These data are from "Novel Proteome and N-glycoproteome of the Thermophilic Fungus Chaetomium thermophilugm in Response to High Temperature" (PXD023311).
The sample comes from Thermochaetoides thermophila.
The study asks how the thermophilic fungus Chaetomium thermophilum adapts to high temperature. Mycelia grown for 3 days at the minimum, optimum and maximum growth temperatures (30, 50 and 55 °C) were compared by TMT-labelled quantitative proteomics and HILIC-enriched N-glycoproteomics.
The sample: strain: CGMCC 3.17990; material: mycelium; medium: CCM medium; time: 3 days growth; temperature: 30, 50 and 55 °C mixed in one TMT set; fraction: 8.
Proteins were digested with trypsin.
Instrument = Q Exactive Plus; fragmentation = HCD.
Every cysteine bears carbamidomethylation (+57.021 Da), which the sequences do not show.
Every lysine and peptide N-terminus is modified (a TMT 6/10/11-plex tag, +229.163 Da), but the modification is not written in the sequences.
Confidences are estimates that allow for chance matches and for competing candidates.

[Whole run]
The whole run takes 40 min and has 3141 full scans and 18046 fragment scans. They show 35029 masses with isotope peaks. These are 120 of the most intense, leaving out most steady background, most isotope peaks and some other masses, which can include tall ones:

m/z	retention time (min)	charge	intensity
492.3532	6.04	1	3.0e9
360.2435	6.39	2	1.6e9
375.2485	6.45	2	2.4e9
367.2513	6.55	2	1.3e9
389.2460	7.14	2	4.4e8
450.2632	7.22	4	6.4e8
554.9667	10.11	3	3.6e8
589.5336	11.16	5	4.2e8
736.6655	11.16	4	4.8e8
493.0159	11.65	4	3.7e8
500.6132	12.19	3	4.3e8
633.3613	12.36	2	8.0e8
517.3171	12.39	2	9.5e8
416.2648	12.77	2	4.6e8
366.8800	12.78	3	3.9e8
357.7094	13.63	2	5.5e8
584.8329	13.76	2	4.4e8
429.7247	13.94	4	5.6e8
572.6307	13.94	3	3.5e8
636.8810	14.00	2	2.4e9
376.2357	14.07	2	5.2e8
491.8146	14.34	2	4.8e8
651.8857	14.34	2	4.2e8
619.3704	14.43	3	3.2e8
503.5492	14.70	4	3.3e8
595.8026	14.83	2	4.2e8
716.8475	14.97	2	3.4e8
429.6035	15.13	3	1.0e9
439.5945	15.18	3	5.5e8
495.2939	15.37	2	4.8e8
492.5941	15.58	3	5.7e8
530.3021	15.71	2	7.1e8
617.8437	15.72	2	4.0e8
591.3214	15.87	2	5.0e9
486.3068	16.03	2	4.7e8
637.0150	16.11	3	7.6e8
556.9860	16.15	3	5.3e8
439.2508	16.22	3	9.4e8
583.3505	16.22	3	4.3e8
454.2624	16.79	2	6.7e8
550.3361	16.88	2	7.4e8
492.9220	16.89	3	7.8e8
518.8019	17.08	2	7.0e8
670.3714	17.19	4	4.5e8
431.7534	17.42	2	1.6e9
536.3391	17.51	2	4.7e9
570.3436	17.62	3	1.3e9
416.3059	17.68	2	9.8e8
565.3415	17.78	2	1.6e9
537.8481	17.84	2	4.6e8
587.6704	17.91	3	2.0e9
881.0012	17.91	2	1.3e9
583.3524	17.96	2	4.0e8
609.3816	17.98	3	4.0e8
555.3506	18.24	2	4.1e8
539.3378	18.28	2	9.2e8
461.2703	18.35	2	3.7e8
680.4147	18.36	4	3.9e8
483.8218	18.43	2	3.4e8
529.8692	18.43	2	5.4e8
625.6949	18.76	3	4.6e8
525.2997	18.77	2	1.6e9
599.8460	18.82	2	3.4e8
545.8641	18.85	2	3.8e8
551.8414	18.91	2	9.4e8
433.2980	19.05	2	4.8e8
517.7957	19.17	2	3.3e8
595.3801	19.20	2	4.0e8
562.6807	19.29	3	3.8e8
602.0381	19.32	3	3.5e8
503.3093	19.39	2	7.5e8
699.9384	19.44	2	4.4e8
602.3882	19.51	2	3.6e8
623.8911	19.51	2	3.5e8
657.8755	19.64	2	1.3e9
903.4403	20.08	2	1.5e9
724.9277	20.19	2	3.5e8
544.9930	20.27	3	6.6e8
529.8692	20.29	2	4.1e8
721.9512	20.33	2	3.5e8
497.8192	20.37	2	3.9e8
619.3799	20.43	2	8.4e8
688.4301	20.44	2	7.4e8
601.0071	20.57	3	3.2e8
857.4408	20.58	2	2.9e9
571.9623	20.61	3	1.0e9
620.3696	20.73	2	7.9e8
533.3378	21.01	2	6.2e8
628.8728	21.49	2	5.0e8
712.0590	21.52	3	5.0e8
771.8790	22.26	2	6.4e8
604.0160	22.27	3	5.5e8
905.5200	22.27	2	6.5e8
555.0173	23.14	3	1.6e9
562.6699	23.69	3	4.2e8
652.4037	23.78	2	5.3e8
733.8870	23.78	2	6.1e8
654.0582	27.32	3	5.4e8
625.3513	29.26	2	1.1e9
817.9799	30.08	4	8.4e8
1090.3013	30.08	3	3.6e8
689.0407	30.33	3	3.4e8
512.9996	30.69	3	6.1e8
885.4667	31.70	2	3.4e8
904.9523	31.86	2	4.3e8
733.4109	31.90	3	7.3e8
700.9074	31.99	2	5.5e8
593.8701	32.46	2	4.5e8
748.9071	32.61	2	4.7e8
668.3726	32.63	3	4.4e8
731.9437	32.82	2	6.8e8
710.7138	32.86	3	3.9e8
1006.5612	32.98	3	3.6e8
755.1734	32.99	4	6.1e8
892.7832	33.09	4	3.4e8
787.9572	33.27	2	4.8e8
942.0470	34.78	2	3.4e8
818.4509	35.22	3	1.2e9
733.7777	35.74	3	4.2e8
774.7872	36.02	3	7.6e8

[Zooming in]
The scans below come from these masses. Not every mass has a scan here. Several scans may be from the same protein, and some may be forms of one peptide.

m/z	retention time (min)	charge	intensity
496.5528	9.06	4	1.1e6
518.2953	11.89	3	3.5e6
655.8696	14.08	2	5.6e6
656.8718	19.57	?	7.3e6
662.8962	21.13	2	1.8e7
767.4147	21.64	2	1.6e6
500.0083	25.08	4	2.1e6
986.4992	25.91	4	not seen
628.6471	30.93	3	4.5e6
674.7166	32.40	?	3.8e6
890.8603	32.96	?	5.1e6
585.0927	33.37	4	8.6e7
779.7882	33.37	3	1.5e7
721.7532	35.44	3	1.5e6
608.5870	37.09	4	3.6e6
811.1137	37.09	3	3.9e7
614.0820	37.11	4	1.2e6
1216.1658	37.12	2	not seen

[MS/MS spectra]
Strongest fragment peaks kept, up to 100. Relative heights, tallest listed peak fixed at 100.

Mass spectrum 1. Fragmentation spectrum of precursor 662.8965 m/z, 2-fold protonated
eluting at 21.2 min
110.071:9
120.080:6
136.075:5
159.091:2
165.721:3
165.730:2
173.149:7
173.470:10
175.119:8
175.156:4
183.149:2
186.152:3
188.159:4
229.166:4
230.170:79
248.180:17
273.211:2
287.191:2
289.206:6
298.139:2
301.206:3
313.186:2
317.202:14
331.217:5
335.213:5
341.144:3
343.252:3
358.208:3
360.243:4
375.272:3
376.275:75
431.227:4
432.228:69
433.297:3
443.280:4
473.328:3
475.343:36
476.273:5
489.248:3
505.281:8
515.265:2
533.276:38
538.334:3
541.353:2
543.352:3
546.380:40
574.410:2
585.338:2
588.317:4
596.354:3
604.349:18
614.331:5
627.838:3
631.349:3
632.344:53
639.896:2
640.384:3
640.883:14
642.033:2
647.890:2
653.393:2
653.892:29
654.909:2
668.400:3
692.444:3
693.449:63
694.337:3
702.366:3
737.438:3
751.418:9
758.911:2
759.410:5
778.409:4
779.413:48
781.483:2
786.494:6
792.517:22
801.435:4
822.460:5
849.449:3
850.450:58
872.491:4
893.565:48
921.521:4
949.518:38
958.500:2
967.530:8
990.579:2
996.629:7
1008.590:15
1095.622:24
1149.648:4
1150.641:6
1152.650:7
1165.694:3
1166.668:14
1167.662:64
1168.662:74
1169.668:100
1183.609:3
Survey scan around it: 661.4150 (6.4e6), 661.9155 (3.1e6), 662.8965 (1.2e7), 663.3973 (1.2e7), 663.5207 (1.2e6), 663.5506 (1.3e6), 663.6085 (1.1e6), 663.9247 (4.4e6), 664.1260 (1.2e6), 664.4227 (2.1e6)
Potential peptides:
1) SDTVFAVK [99%]
Source protein: Catechol 1,2-dioxygenase-like protein (CTHT_0043420, G0S8U2, Chaetomium thermophilum)
Ions assigned:
* 376.28 = y1+
* 475.34 = y2+
* 546.38 = y3+
* 693.45 = y4+
* 792.52 = y5+
* 893.57 = y6+
* 1008.59 = y7+
* 317.20 = b1+
* 432.23 = b2+
* 533.28 = b3+
* 632.34 = b4+
* 779.41 = b5+
* 850.45 = b6+
* 949.52 = b7+
* 990.58 = y7-H2O+
* 515.27 = b3-H2O+
* 614.33 = b4-H2O+
* 289.21 = a1+
* 505.28 = a3+
* 604.35 = a4+
* 751.42 = a5+
* 822.46 = a6+
* 921.52 = a7+
* 653.89 = precursor-H2O++
* 120.08 = immonium F
* 230.17 = whole tag

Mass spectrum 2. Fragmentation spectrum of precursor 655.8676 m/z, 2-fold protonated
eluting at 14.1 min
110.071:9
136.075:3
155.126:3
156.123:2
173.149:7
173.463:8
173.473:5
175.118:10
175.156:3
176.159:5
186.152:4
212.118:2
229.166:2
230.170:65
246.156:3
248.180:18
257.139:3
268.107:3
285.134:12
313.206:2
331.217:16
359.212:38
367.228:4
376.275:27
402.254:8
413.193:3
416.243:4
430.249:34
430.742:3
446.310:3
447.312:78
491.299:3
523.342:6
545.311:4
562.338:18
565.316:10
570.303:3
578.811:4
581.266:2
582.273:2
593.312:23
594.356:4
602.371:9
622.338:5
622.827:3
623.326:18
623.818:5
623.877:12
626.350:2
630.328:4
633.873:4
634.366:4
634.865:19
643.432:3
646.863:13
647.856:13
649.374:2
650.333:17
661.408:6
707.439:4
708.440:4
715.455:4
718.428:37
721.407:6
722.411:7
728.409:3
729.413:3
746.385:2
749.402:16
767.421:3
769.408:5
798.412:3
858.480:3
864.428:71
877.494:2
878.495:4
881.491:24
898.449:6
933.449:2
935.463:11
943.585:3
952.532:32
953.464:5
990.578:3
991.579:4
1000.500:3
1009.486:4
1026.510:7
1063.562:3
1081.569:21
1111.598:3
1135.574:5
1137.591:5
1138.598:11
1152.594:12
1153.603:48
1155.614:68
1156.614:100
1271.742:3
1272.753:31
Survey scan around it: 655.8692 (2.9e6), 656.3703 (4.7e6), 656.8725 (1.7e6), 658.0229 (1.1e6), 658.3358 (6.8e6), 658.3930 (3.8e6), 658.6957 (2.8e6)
Potential peptides:
1) EAYGVDAK [99%]
Source protein: 60S ribosomal protein L14-like protein (CTHT_0014490, G0S1R0, Chaetomium thermophilum)
Ions assigned:
* 376.28 = y1+
* 447.31 = y2+
* 562.34 = y3+
* 661.41 = y4+
* 718.43 = y5+
* 881.49 = y6+
* 952.53 = y7+
* 359.21 = b1+
* 430.25 = b2+
* 593.31 = b3+
* 650.33 = b4+
* 749.40 = b5+
* 864.43 = b6+
* 935.46 = b7+
* 545.31 = y3-NH3+
* 331.22 = a1+
* 402.25 = a2+
* 565.32 = a3+
* 622.34 = a4+
* 721.41 = a5+
* 646.86 = precursor-H2O++
* 136.08 = immonium Y
* 230.17 = whole tag

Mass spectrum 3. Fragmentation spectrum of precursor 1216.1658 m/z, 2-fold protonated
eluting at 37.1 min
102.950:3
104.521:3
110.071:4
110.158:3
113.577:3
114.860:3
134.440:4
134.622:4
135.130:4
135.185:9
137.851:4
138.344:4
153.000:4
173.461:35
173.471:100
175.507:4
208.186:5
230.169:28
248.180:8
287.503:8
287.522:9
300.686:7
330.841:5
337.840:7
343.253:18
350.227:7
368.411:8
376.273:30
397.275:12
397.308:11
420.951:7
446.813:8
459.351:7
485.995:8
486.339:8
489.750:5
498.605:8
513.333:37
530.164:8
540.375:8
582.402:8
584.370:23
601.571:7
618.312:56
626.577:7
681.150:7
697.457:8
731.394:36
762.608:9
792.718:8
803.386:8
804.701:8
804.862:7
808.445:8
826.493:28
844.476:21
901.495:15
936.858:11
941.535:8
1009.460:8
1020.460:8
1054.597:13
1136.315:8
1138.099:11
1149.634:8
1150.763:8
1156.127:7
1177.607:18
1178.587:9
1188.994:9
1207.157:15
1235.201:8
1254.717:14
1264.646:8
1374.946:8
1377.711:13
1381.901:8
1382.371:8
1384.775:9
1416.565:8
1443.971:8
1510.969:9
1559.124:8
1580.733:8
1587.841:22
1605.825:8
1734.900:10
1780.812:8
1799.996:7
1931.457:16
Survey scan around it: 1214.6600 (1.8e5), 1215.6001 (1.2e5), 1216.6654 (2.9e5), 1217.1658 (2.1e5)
Potential peptides:
1) ICDILGFESLIDEIAHK [99%]
Source protein: Catechol 1,2-dioxygenase-like protein (CTHT_0043420, G0S8U2, Chaetomium thermophilum)
Ions assigned:
* 376.27 = y1+
* 513.33 = y2+
* 584.37 = y3+
* 697.46 = y4+
* 826.49 = y5+
* 941.54 = y6+
* 1054.60 = y7+
* 1254.72 = y9+
* 1587.84 = y12+
* 343.25 = b1+
* 618.31 = b3+
* 731.39 = b4+
* 844.48 = b5+
* 901.50 = b6+
* 1177.61 = b8+
* 1264.65 = b9+
* 1377.71 = b10+
* 1605.83 = b12+
* 1734.90 = b13+
* 1207.16 = precursor-H2O++
* 110.07 = immonium H
* 230.17 = whole tag

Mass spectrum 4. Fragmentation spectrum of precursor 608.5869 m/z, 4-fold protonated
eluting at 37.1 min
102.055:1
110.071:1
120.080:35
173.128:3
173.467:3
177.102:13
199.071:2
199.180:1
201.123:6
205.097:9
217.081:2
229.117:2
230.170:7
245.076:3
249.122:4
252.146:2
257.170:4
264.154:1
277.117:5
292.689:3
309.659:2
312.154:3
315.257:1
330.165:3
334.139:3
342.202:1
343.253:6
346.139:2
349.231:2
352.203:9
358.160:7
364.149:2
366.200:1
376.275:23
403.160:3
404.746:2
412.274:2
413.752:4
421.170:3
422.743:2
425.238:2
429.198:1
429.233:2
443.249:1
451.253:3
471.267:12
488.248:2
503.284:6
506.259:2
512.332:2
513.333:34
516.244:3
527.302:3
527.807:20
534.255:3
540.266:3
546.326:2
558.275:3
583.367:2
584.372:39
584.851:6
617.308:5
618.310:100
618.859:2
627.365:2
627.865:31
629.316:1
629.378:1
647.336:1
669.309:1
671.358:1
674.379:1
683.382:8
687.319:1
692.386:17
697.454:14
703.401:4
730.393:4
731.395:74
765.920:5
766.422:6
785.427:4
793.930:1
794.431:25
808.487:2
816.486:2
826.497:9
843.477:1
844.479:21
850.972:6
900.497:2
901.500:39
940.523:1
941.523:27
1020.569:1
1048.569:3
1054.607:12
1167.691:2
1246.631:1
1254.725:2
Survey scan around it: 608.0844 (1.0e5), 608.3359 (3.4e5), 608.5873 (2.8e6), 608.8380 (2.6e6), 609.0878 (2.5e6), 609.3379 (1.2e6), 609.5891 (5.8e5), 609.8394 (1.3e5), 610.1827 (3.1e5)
Same neutral mass as scan 3, in a different charge state and at about the same time. Recurring here: scan 3's y1+, y2+, y3+, y4+, y5+, y6+, y7+ and y9+.
Potential peptides:
1) ICDILGFESLIDEIAHK [99%]
Source protein: Catechol 1,2-dioxygenase-like protein (CTHT_0043420, G0S8U2, Chaetomium thermophilum)
Ions assigned:
* 376.28 = y1+
* 513.33 = y2+
* 257.17 = y2++
* 584.37 = y3+
* 292.69 = y3++
* 697.45 = y4+
* 349.23 = y4++
* 826.50 = y5+
* 413.75 = y5++
* 941.52 = y6+
* 471.27 = y6++
* 1054.61 = y7+
* 527.81 = y7++
* 352.20 = y7+++
* 1167.69 = y8+
* 1254.73 = y9+
* 627.87 = y9++
* 692.39 = y10++
* 765.92 = y11++
* 794.43 = y12++
* 850.97 = y13++
* 343.25 = b1+
* 503.28 = b2+
* 618.31 = b3+
* 731.40 = b4+
* 844.48 = b5+
* 901.50 = b6+
* 1048.57 = b7+
* 808.49 = y5-H2O+
* 404.75 = y5-H2O++
* 618.86 = y9-H2O++
* 683.38 = y10-H2O++
* 785.43 = y12-H2O++
* 1246.63 = b9-H2O+
* 315.26 = a1+
* 703.40 = a4+
* 816.49 = a5+
* 1020.57 = a7+
* 173.13 = internal SL-CO
* 177.10 = internal GF-CO
* 199.07 = internal ES-H2O
* 201.12 = internal SL
* 205.10 = internal GF
* 217.08 = internal ES
* 229.12 = internal DI
* 245.08 = internal DE
* 249.12 = internal FE-CO
* 277.12 = internal FE
* 312.15 = internal ESL-H2O
* 330.17 = internal ESL
* 334.14 = internal GFE
* 342.20 = internal DIL
* 346.14 = internal FES-H2O
* 358.16 = internal IDE
* 364.15 = internal FES
* 421.17 = internal GFES
* 429.20 = internal DEIA
* 429.23 = internal SLID
* 443.25 = internal ESLI
* 102.06 = immonium E
* 110.07 = immonium H
* 120.08 = immonium F
* 230.17 = whole tag
* 766.42 = y11++ isotope

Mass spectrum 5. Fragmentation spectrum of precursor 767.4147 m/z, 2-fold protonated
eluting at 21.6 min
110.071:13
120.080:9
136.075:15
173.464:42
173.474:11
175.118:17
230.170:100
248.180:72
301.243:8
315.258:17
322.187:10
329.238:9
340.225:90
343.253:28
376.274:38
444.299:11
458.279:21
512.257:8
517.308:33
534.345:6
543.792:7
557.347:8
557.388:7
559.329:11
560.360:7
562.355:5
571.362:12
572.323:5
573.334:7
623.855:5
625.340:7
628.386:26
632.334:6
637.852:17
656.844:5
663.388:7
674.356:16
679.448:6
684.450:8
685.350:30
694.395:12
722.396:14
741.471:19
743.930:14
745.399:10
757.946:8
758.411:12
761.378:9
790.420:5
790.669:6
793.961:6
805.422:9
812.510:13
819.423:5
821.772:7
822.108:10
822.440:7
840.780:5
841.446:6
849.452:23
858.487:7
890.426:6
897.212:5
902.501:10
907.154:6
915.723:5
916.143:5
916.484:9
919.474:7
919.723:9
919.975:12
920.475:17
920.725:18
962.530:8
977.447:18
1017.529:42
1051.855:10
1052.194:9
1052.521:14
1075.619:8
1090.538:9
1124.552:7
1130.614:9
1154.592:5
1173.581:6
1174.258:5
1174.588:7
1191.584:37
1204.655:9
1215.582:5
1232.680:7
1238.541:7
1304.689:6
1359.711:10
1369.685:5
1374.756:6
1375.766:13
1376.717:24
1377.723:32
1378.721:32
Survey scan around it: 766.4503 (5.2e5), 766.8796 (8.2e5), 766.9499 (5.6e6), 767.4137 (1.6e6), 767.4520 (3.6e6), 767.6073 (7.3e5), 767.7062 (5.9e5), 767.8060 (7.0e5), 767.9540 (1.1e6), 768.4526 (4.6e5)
Potential peptides:
1) ITLSEEDLTQR [99%]
Source protein: Putative mRNA transport regulator (Mtr10) protein (CTHT_0038270, G0S8J1, Chaetomium thermophilum)
Ions assigned:
* 175.12 = y1+
* 517.31 = y4+
* 632.33 = y5+
* 761.38 = y6+
* 890.43 = y7+
* 977.45 = y8+
* 1090.54 = y9+
* 1191.58 = y10+
* 343.25 = b1+
* 444.30 = b2+
* 557.39 = b3+
* 902.50 = b6+
* 1017.53 = b7+
* 1130.61 = b8+
* 1359.71 = b10+
* 1173.58 = y10-H2O+
* 315.26 = a1+
* 758.41 = precursor-H2O++
* 230.17 = whole tag
* 1174.59 = y10-H2O+ isotope
Probable second peptide in the scan: VELIGEEGTK, charge 2, m/z 766.95; its peaks: y1+ 376.27, b2+ 458.28, y3+ 534.35, b3+ 571.36, y4+ 663.39, b4+ 684.45, b5+ 741.47, y6+ 849.45, y7+ 962.53, y8+ 1075.62, y9+ 1204.66

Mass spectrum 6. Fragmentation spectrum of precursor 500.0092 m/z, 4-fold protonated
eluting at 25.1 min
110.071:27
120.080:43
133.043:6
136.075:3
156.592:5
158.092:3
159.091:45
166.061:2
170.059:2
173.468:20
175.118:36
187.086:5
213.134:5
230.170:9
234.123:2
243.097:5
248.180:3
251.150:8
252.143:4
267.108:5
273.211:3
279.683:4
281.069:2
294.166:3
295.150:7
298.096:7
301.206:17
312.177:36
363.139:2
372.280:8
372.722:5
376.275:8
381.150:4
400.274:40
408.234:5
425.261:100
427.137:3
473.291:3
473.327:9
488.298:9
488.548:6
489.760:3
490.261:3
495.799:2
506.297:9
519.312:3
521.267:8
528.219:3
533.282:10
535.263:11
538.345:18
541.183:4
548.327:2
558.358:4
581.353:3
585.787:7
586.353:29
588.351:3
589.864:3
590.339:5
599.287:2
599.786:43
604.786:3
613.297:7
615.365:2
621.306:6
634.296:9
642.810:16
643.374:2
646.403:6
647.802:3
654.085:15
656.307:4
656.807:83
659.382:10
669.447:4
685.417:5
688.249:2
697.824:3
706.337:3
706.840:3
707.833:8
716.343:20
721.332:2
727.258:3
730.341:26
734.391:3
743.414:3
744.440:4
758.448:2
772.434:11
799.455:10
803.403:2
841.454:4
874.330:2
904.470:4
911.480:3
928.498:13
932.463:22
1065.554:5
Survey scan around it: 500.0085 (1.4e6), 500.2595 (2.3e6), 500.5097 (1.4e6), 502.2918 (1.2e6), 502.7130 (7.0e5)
Potential peptides:
1) AVWWCHENFILHR [99%]
Source protein: Protein kinase domain-containing protein (CTHT_0061570, G0SFC6, Chaetomium thermophilum)
Ions assigned:
* 175.12 = y1+
* 312.18 = y2+
* 156.59 = y2++
* 425.26 = y3+
* 213.13 = y3++
* 538.35 = y4+
* 685.42 = y5+
* 799.46 = y6+
* 928.50 = y7+
* 1065.55 = y8+
* 533.28 = y8++
* 613.30 = y9++
* 706.34 = y10++
* 301.21 = b1+
* 400.27 = b2+
* 586.35 = b3+
* 772.43 = b4+
* 932.46 = b5+
* 535.26 = b6++
* 599.79 = b7++
* 656.81 = b8++
* 730.34 = b9++
* 158.09 = y1-NH3+
* 294.17 = y2-H2O+
* 295.15 = y2-NH3+
* 408.23 = y3-NH3+
* 911.48 = y7-NH3+
* 604.79 = y9-NH3++
* 697.82 = y10-NH3++
* 647.80 = b8-H2O++
* 721.33 = b9-H2O++
* 273.21 = a1+
* 372.28 = a2+
* 558.36 = a3+
* 744.44 = a4+
* 904.47 = a5+
* 251.15 = internal LH
* 267.11 = internal HE
* 298.10 = internal CH
* 363.14 = internal HEN-H2O
* 381.15 = internal HEN
* 427.14 = internal CHE
* 528.22 = internal HENF
* 541.18 = internal CHEN
* 110.07 = immonium H
* 120.08 = immonium F
* 133.04 = immonium C(cam)
* 159.09 = immonium W
* 230.17 = whole tag
* 706.84 = y10++ isotope

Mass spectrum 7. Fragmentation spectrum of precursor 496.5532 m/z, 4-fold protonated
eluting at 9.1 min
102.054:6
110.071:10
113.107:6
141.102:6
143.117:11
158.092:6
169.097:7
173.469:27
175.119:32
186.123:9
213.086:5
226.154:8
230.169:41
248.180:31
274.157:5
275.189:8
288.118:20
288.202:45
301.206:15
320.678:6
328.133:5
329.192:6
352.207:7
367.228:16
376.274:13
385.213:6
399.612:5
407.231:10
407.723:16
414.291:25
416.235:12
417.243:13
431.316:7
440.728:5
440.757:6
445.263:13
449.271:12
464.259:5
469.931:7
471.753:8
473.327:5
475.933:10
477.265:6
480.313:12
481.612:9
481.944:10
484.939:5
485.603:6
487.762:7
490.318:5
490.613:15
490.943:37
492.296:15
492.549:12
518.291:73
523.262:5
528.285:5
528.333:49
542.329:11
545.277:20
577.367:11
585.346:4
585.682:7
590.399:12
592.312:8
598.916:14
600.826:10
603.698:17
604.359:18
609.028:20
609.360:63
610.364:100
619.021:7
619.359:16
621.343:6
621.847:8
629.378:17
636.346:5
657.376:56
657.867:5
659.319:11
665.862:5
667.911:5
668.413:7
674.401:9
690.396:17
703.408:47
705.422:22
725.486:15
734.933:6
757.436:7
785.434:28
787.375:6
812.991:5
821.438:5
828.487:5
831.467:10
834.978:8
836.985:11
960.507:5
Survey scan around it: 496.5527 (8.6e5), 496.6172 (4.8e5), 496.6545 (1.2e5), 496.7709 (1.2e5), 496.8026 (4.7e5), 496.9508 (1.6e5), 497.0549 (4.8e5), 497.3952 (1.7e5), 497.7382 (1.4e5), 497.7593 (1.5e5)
Potential peptides:
1) EGENQPKPLKR [95%]
Source protein: Methyltransferase type 11 domain-containing protein (CTHT_0005530, G0RY59, Chaetomium thermophilum)
Ions assigned:
* 175.12 = y1+
* 248.18 = y4+++
* 598.92 = y6++
* 399.61 = y6+++
* 480.31 = y8+++
* 812.99 = y10++
* 542.33 = y10+++
* 416.24 = b2+
* 545.28 = b3+
* 659.32 = b4+
* 787.38 = b5+
* 621.34 = b7++
* 603.70 = b10+++
* 158.09 = y1-NH3+
* 725.49 = y4-NH3+
* 590.40 = y6-NH3++
* 492.30 = precursor-NH3++++
* 102.05 = immonium E
* 230.17 = whole tag
* 492.55 = precursor-NH3++++ isotope
* 621.85 = b7++ isotope

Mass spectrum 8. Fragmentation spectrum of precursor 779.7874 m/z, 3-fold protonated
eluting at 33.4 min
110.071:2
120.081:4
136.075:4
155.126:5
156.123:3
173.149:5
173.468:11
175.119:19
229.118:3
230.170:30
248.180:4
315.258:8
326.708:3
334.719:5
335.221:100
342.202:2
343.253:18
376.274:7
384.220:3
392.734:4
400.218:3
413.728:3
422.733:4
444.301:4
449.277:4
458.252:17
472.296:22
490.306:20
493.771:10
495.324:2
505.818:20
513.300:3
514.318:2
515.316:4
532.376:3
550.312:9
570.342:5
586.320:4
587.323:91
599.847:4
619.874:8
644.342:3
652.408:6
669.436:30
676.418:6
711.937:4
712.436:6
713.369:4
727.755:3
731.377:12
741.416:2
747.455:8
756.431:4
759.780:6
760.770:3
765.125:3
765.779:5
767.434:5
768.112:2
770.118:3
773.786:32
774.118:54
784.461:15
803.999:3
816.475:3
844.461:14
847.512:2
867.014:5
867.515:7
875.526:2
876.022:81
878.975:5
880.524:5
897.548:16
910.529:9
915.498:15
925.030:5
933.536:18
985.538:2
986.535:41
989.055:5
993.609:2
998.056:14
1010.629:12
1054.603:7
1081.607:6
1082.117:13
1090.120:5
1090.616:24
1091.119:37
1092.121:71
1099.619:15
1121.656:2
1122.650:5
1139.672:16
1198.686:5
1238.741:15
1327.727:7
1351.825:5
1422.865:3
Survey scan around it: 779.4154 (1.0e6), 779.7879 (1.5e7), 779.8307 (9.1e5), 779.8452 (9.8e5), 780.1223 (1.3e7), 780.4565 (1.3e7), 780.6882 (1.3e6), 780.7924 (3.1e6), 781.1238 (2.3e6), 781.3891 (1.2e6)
Potential peptides:
1) LEN[Deamidated]GSLAAIVEIIDHKR [99%]
Source protein: 60S ribosomal protein L14-like protein (CTHT_0014490, G0S1R0, Chaetomium thermophilum)
Ions assigned:
* 175.12 = y1+
* 532.38 = y2+
* 669.44 = y3+
* 335.22 = y3++
* 784.46 = y4+
* 392.73 = y4++
* 897.55 = y5+
* 449.28 = y5++
* 1010.63 = y6+
* 505.82 = y6++
* 1139.67 = y7+
* 570.34 = y7++
* 1238.74 = y8+
* 619.87 = y8++
* 1351.83 = y9+
* 676.42 = y9++
* 1422.87 = y10+
* 711.94 = y10++
* 747.46 = y11++
* 804.00 = y12++
* 847.51 = y13++
* 876.02 = y14++
* 933.54 = y15++
* 998.06 = y16++
* 343.25 = b1+
* 472.30 = b2+
* 587.32 = b3+
* 644.34 = b4+
* 731.38 = b5+
* 844.46 = b6+
* 915.50 = b7+
* 986.54 = b8+
* 1099.62 = b9+
* 1198.69 = b10+
* 1327.73 = b11+
* 1082.12 = b16++
* 652.41 = y3-NH3+
* 326.71 = y3-NH3++
* 767.43 = y4-NH3+
* 384.22 = y4-NH3++
* 880.52 = y5-NH3+
* 993.61 = y6-NH3+
* 1121.66 = y7-H2O+
* 1122.65 = y7-NH3+
* 867.01 = y14-H2O++
* 867.52 = y14-NH3++
* 925.03 = y15-NH3++
* 989.06 = y16-H2O++
* 713.37 = b5-H2O+
* 1081.61 = b9-H2O+
* 315.26 = a1+
* 444.30 = a2+
* 773.79 = precursor-H2O+++
* 774.12 = precursor-NH3+++
* 229.12 = internal VE
* 342.20 = internal IVE
* 495.32 = internal HK
* 110.07 = immonium H
* 230.17 = whole tag
* 712.44 = y10++ isotope

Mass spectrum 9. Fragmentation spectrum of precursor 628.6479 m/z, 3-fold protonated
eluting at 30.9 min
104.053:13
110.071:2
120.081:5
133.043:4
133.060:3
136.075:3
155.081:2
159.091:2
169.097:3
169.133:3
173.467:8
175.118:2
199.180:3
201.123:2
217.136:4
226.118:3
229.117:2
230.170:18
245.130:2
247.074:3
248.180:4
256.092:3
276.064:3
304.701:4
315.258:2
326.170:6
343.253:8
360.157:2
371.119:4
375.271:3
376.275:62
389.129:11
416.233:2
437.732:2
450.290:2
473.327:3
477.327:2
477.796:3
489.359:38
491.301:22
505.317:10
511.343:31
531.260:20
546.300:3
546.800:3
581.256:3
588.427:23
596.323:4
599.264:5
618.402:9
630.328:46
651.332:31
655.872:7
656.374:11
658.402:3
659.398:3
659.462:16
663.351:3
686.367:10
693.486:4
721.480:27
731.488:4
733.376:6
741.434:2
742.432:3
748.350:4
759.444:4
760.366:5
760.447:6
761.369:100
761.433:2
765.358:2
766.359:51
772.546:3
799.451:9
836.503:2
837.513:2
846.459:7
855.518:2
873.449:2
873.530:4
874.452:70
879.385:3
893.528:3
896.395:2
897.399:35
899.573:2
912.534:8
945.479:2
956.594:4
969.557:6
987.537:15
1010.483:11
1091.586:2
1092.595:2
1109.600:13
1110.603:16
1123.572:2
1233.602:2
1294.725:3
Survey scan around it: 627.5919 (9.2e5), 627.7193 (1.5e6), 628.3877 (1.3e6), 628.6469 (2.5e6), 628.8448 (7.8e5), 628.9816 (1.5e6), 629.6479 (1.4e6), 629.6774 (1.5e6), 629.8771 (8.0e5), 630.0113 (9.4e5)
Potential peptides:
1) ADDVMLLMDCDK [99%]
Source protein: Histone deacetylase-like protein (CTHT_0004190, G0RZU2, Chaetomium thermophilum)
Ions assigned:
* 376.28 = y1+
* 491.30 = y2+
* 651.33 = y3+
* 326.17 = y3++
* 766.36 = y4+
* 897.40 = y5+
* 1010.48 = y6+
* 1123.57 = y7+
* 416.23 = b2+
* 531.26 = b3+
* 630.33 = b4+
* 761.37 = b5+
* 874.45 = b6+
* 987.54 = b7+
* 1233.60 = b9+
* 748.35 = y4-H2O+
* 879.39 = y5-H2O+
* 733.38 = a5+
* 846.46 = a6+
* 217.14 = internal ML-CO
* 245.13 = internal ML
* 247.07 = internal MD
* 276.06 = internal DC
* 360.16 = internal LMD
* 104.05 = immonium M
* 133.04 = immonium C(cam)
* 230.17 = whole tag

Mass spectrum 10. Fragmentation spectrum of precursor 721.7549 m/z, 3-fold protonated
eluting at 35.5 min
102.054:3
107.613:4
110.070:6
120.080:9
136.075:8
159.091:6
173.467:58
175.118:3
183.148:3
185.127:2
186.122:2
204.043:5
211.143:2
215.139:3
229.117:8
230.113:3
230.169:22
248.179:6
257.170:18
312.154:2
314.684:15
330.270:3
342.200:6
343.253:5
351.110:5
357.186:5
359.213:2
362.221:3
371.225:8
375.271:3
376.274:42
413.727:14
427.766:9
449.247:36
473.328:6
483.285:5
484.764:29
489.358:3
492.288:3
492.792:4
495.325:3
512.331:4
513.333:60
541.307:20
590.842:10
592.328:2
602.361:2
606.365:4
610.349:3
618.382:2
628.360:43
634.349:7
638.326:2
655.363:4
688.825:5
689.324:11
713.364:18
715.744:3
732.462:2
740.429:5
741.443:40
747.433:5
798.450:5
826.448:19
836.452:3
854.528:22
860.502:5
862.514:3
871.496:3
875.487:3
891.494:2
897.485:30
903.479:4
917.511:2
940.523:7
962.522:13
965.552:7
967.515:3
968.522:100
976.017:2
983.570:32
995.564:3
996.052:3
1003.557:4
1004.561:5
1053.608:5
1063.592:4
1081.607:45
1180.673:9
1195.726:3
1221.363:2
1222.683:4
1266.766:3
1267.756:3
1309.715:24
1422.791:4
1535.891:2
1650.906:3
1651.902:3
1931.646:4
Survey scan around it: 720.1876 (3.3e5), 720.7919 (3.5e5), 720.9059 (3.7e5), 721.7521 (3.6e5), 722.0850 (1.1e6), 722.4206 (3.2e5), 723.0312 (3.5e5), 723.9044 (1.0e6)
Potential peptides:
1) LEN[Ammonia-loss]GSLAAIVEIIDHK [35%]
Source protein: 60S ribosomal protein L14-like protein (CTHT_0014490, G0S1R0, Chaetomium thermophilum), if the peptide is right
Ions assigned:
* 376.27 = y1+
* 513.33 = y2+
* 257.17 = y2++
* 628.36 = y3+
* 314.68 = y3++
* 741.44 = y4+
* 371.23 = y4++
* 854.53 = y5+
* 427.77 = y5++
* 983.57 = y6+
* 492.29 = y6++
* 1195.73 = y8+
* 1266.77 = y9+
* 343.25 = b1+
* 713.36 = b5+
* 826.45 = b6+
* 897.49 = b7+
* 968.52 = b8+
* 1081.61 = b9+
* 1180.67 = b10+
* 1309.72 = b11+
* 1422.79 = b12+
* 1535.89 = b13+
* 1650.91 = b14+
* 495.33 = y2-H2O+
* 610.35 = y3-H2O+
* 362.22 = y4-H2O++
* 965.55 = y6-H2O+
* 483.29 = y6-H2O++
* 1063.59 = b9-H2O+
* 798.45 = a6+
* 940.52 = a8+
* 1053.61 = a9+
* 715.74 = precursor-H2O+++
* 185.13 = internal LA
* 229.12 = internal VE
* 342.20 = internal IVE
* 102.05 = immonium E
* 110.07 = immonium H
* 230.17 = whole tag
* 1651.90 = b14+ isotope

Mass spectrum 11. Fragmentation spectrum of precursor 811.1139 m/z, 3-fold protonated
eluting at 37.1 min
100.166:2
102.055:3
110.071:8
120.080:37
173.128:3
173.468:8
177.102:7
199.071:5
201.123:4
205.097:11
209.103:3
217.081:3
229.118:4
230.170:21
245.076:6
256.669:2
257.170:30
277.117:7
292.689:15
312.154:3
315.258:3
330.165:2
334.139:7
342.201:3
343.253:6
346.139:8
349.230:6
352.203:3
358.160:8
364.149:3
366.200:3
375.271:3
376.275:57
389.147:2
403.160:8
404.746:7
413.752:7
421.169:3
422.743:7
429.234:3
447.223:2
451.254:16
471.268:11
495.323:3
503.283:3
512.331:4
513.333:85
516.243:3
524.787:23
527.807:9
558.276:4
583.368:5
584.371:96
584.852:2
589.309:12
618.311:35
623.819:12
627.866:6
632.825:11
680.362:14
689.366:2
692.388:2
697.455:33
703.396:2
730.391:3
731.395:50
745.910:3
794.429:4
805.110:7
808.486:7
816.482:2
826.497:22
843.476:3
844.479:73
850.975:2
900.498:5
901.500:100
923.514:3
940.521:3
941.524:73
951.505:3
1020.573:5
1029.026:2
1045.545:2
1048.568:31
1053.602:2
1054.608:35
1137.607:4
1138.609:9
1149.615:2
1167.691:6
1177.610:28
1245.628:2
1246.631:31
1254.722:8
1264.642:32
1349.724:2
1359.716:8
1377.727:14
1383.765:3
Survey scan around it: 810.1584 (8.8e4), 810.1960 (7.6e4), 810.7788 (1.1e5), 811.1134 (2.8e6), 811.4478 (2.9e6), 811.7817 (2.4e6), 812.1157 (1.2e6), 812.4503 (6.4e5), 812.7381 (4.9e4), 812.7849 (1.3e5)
Same neutral mass as scan 4, at another charge and at about the same time. Shared peaks include scan 4's y7+, y7++, y8+, y9+, y9++, y10++, y12++ and y13++.
Potential peptides:
1) ICDILGFESLIDEIAHK [99%]
Source protein: Catechol 1,2-dioxygenase-like protein (CTHT_0043420, G0S8U2, Chaetomium thermophilum)
Ions assigned:
* 376.28 = y1+
* 513.33 = y2+
* 257.17 = y2++
* 584.37 = y3+
* 292.69 = y3++
* 697.46 = y4+
* 349.23 = y4++
* 826.50 = y5+
* 413.75 = y5++
* 941.52 = y6+
* 471.27 = y6++
* 1054.61 = y7+
* 527.81 = y7++
* 1167.69 = y8+
* 1254.72 = y9+
* 627.87 = y9++
* 1383.77 = y10+
* 692.39 = y10++
* 794.43 = y12++
* 850.98 = y13++
* 343.25 = b1+
* 503.28 = b2+
* 618.31 = b3+
* 731.40 = b4+
* 844.48 = b5+
* 901.50 = b6+
* 1048.57 = b7+
* 1177.61 = b8+
* 1264.64 = b9+
* 1377.73 = b10+
* 495.32 = y2-H2O+
* 808.49 = y5-H2O+
* 404.75 = y5-H2O++
* 923.51 = y6-H2O+
* 1246.63 = b9-H2O+
* 1359.72 = b10-H2O+
* 315.26 = a1+
* 703.40 = a4+
* 816.48 = a5+
* 1020.57 = a7+
* 1149.62 = a8+
* 1349.72 = a10+
* 805.11 = precursor-H2O+++
* 173.13 = internal SL-CO
* 177.10 = internal GF-CO
* 199.07 = internal ES-H2O
* 201.12 = internal SL
* 205.10 = internal GF
* 209.10 = internal AH
* 217.08 = internal ES
* 229.12 = internal DI
* 245.08 = internal DE
* 277.12 = internal FE
* 312.15 = internal ESL-H2O
* 330.17 = internal ESL
* 334.14 = internal GFE
* 342.20 = internal DIL
* 346.14 = internal FES-H2O
* 358.16 = internal IDE
* 364.15 = internal FES
* 389.15 = internal CDI
* 421.17 = internal GFES
* 429.23 = internal SLID
* 447.22 = internal LGFE
* 102.06 = immonium E
* 110.07 = immonium H
* 120.08 = immonium F
* 230.17 = whole tag

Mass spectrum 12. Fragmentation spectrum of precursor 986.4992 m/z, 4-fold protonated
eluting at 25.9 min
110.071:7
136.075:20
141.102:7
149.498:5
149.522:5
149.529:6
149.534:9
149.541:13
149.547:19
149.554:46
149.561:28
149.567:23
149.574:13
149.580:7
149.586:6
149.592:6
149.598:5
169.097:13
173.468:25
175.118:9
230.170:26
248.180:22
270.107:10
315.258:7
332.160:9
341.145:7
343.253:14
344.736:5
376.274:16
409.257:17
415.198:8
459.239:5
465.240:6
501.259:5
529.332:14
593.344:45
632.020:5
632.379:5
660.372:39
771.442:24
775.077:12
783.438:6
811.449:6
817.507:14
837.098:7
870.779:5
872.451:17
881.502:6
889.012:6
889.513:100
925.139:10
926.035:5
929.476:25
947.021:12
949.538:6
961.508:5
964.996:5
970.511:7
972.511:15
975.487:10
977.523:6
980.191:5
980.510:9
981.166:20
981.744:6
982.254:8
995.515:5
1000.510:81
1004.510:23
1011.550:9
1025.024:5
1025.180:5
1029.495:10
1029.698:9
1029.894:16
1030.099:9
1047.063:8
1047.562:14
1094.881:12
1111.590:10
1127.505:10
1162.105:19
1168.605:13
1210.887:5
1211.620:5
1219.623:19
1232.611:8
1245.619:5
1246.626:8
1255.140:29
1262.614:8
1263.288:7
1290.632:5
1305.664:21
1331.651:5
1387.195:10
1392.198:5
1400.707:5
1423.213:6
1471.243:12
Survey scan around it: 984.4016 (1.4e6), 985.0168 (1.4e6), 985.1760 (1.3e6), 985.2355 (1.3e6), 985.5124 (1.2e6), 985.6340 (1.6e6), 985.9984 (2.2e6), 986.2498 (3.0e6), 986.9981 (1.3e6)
Potential peptides:
1) IWMPDGAPAYTADTEAEDPKVYEDEGVKR with an M+2 precursor [99%]
Source protein: Nucleoporin AMO1 (AMO1, G0S381, Chaetomium thermophilum)
Ions assigned:
* 175.12 = y1+
* 344.74 = y4++
* 817.51 = y5+
* 409.26 = y5++
* 889.51 = y11++
* 593.34 = y11+++
* 947.02 = y12++
* 1011.55 = y13++
* 1047.06 = y14++
* 1111.59 = y15++
* 1162.11 = y16++
* 775.08 = y16+++
* 1219.62 = y17++
* 1255.14 = y18++
* 837.10 = y18+++
* 1305.66 = y19++
* 870.78 = y19+++
* 1387.20 = y20++
* 925.14 = y20+++
* 1471.24 = y22++
* 981.17 = y22+++
* 343.25 = b1+
* 529.33 = b2+
* 660.37 = b3+
* 872.45 = b5+
* 929.48 = b6+
* 1000.51 = b7+
* 1168.61 = b9+
* 1331.65 = b10+
* 1246.63 = y18-NH3++
* 315.26 = a1+
* 632.38 = a3+
* 972.51 = a7+
* 981.74 = precursor-NH3++++
* 141.10 = internal AP-CO
* 169.10 = internal AP
* 270.11 = internal PDG
* 332.16 = internal PAY
* 341.15 = internal PDGA
* 136.08 = immonium Y
* 230.17 = whole tag
* 1047.56 = y14++ isotope

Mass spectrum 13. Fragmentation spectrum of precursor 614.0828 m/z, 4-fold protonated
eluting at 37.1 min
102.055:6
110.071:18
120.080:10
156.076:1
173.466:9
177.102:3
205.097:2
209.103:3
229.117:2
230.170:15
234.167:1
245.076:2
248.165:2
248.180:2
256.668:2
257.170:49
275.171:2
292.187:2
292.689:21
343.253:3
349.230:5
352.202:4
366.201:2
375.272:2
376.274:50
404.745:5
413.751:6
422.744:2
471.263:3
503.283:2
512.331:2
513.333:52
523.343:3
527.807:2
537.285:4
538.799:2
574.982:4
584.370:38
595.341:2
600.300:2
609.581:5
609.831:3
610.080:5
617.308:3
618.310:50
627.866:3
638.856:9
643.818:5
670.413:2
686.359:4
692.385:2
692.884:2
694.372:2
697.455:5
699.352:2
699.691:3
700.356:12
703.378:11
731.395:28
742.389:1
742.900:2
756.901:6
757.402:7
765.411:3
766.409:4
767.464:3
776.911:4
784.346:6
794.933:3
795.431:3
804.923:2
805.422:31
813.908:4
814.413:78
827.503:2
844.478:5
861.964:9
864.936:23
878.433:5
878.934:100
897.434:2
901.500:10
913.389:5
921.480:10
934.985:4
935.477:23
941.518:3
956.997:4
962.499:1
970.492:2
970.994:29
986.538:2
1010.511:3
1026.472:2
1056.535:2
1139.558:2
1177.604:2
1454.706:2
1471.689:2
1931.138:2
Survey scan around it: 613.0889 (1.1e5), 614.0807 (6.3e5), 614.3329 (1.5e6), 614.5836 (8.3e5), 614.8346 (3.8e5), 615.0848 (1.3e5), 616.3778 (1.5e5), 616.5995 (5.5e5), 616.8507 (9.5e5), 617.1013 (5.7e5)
Potential peptides: unknown

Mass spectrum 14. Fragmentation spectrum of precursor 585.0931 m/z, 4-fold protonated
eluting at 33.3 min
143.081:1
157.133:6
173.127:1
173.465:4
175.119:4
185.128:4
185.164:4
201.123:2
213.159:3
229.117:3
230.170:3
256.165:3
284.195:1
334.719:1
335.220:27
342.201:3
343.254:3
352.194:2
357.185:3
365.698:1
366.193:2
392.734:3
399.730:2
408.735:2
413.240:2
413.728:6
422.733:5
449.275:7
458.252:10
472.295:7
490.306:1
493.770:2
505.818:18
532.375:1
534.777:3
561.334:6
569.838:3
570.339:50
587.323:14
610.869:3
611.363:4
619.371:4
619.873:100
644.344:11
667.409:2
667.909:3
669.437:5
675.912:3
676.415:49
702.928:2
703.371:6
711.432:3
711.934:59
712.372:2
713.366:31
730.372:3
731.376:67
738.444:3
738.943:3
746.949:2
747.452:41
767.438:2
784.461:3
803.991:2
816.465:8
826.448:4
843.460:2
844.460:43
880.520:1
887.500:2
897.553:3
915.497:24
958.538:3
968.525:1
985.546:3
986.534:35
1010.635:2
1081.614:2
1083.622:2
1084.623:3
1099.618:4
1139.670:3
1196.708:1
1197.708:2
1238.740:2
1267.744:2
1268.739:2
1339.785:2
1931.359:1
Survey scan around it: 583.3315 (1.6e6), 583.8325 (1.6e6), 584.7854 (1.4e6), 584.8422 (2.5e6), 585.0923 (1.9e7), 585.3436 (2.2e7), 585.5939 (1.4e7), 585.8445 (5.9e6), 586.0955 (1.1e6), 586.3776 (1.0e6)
The same neutral mass as scan 8, in a different charge state and at about the same time. The peaks in common include scan 8's y7+, y7++, y8+, y8++, y9++, y10++, y11++ and y12++.
Potential peptides:
1) LEN[Deamidated]GSLAAIVEIIDHKR [99%]
Source protein: 60S ribosomal protein L14-like protein (CTHT_0014490, G0S1R0, Chaetomium thermophilum)
Ions assigned:
* 175.12 = y1+
* 532.38 = y2+
* 669.44 = y3+
* 335.22 = y3++
* 784.46 = y4+
* 392.73 = y4++
* 897.55 = y5+
* 449.28 = y5++
* 1010.64 = y6+
* 505.82 = y6++
* 1139.67 = y7+
* 570.34 = y7++
* 1238.74 = y8+
* 619.87 = y8++
* 676.42 = y9++
* 711.93 = y10++
* 747.45 = y11++
* 803.99 = y12++
* 343.25 = b1+
* 472.30 = b2+
* 587.32 = b3+
* 644.34 = b4+
* 731.38 = b5+
* 844.46 = b6+
* 915.50 = b7+
* 986.53 = b8+
* 1099.62 = b9+
* 767.44 = y4-NH3+
* 880.52 = y5-NH3+
* 561.33 = y7-H2O++
* 610.87 = y8-H2O++
* 611.36 = y8-NH3++
* 667.41 = y9-H2O++
* 702.93 = y10-H2O++
* 738.44 = y11-H2O++
* 738.94 = y11-NH3++
* 713.37 = b5-H2O+
* 826.45 = b6-H2O+
* 968.53 = b8-H2O+
* 1081.61 = b9-H2O+
* 816.47 = a6+
* 887.50 = a7+
* 958.54 = a8+
* 143.08 = internal AA
* 157.13 = internal LA-CO
* 173.13 = internal SL-CO
* 185.13 = internal LA
* 185.16 = internal IV-CO
* 201.12 = internal SL
* 213.16 = internal IV
* 229.12 = internal VE
* 256.17 = internal LAA
* 284.20 = internal AIV
* 342.20 = internal IVE
* 413.24 = internal AIVE
* 230.17 = whole tag
* 667.91 = y9-H2O++ isotope

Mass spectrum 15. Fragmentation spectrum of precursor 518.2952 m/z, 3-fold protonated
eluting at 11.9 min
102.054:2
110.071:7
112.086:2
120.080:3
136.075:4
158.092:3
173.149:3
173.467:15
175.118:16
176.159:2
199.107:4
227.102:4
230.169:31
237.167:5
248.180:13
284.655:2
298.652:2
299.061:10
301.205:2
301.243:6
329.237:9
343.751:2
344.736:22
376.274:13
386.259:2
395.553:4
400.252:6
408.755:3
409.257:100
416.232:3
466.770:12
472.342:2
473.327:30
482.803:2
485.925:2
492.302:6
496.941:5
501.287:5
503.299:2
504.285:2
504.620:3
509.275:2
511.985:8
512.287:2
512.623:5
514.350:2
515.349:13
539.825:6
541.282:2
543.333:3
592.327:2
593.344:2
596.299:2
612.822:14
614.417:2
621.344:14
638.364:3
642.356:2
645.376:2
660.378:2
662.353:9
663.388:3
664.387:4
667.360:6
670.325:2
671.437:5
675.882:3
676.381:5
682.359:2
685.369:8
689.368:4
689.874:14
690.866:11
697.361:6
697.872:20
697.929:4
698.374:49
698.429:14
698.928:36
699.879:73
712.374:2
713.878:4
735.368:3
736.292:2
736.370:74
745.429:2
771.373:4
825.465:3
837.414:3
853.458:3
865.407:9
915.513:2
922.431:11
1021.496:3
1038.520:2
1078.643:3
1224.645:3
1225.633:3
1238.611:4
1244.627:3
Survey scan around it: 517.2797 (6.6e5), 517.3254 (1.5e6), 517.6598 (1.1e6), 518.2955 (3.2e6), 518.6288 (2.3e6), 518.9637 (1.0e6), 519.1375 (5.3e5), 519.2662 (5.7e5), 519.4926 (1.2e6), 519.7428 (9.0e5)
Potential peptides:
1) VYEDEGVKR [99%]
Source protein: Nucleoporin AMO1 (AMO1, G0S381, Chaetomium thermophilum)
Ions assigned:
* 175.12 = y1+
* 344.74 = y4++
* 409.26 = y5++
* 466.77 = y6++
* 1224.65 = y8+
* 612.82 = y8++
* 329.24 = b1+
* 492.30 = b2+
* 621.34 = b3+
* 736.37 = b4+
* 865.41 = b5+
* 922.43 = b6+
* 1021.50 = b7+
* 158.09 = y1-NH3+
* 515.35 = y2-NH3+
* 614.42 = y3-NH3+
* 671.44 = y4-NH3+
* 400.25 = y5-H2O++
* 915.51 = y6-NH3+
* 301.24 = a1+
* 593.34 = a3+
* 837.41 = a5+
* 512.29 = precursor-H2O+++
* 512.62 = precursor-NH3+++
* 514.35 = internal GVK
* 102.05 = immonium E
* 112.09 = immonium R-NH3
* 136.08 = immonium Y
* 230.17 = whole tag

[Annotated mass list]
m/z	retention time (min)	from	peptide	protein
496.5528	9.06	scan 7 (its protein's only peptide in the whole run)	EGENQPKPLKR	Methyltransferase type 11 domain-containing protein (G0RY59) (rests on one peptide)
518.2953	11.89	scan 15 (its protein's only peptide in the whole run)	VYEDEGVKR	AMO1 (rests on one peptide)
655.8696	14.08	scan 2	EAYGVDAK	60S ribosomal protein L14-like protein (G0S1R0)
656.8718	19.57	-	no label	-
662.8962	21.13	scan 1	SDTVFAVK	Catechol 1,2-dioxygenase-like protein (G0S8U2)
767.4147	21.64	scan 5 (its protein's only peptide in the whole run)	ITLSEEDLTQR	Putative mRNA transport regulator (Mtr10) protein (G0S8J1) (rests on one peptide)
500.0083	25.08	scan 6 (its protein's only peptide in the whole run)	AVWWCHENFILHR	Protein kinase domain-containing protein (G0SFC6) (rests on one peptide)
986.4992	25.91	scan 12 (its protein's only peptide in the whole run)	IWMPDGAPAYTADTEAEDPKVYEDEGVKR with an M+2 precursor	AMO1 (rests on one peptide)
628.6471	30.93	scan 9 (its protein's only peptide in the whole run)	ADDVMLLMDCDK	Histone deacetylase-like protein (G0RZU2) (rests on one peptide)
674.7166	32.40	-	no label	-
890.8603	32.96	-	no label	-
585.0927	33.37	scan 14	LEN[Deamidated]GSLAAIVEIIDHKR	60S ribosomal protein L14-like protein (G0S1R0)
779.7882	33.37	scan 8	LEN[Deamidated]GSLAAIVEIIDHKR	60S ribosomal protein L14-like protein (G0S1R0)
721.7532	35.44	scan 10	LEN[Ammonia-loss]GSLAAIVEIIDHK (only a guess)	60S ribosomal protein L14-like protein (G0S1R0), if the peptide is right
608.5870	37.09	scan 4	ICDILGFESLIDEIAHK	Catechol 1,2-dioxygenase-like protein (G0S8U2)
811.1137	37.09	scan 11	ICDILGFESLIDEIAHK	Catechol 1,2-dioxygenase-like protein (G0S8U2)
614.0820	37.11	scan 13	no label	-
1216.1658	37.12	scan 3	ICDILGFESLIDEIAHK	Catechol 1,2-dioxygenase-like protein (G0S8U2)

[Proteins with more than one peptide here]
- Scans 1, 3, 4 and 11: 2 peptides of Catechol 1,2-dioxygenase-like protein (CTHT_0043420, G0S8U2, Chaetomium thermophilum). These scans cover residues 81-97 and 258-265 of its 300 residues.
- Scans 2, 8 and 14: 2 peptides of 60S ribosomal protein L14-like protein (CTHT_0014490, G0S1R0, Chaetomium thermophilum). These scans cover residues 22-38 and 86-93 of its 142 residues. Scan 10 may belong here too.
- Scans 12 and 15: 2 peptides of Nucleoporin AMO1 (AMO1, G0S381, Chaetomium thermophilum). These scans cover residues 500-528 of its 557 residues.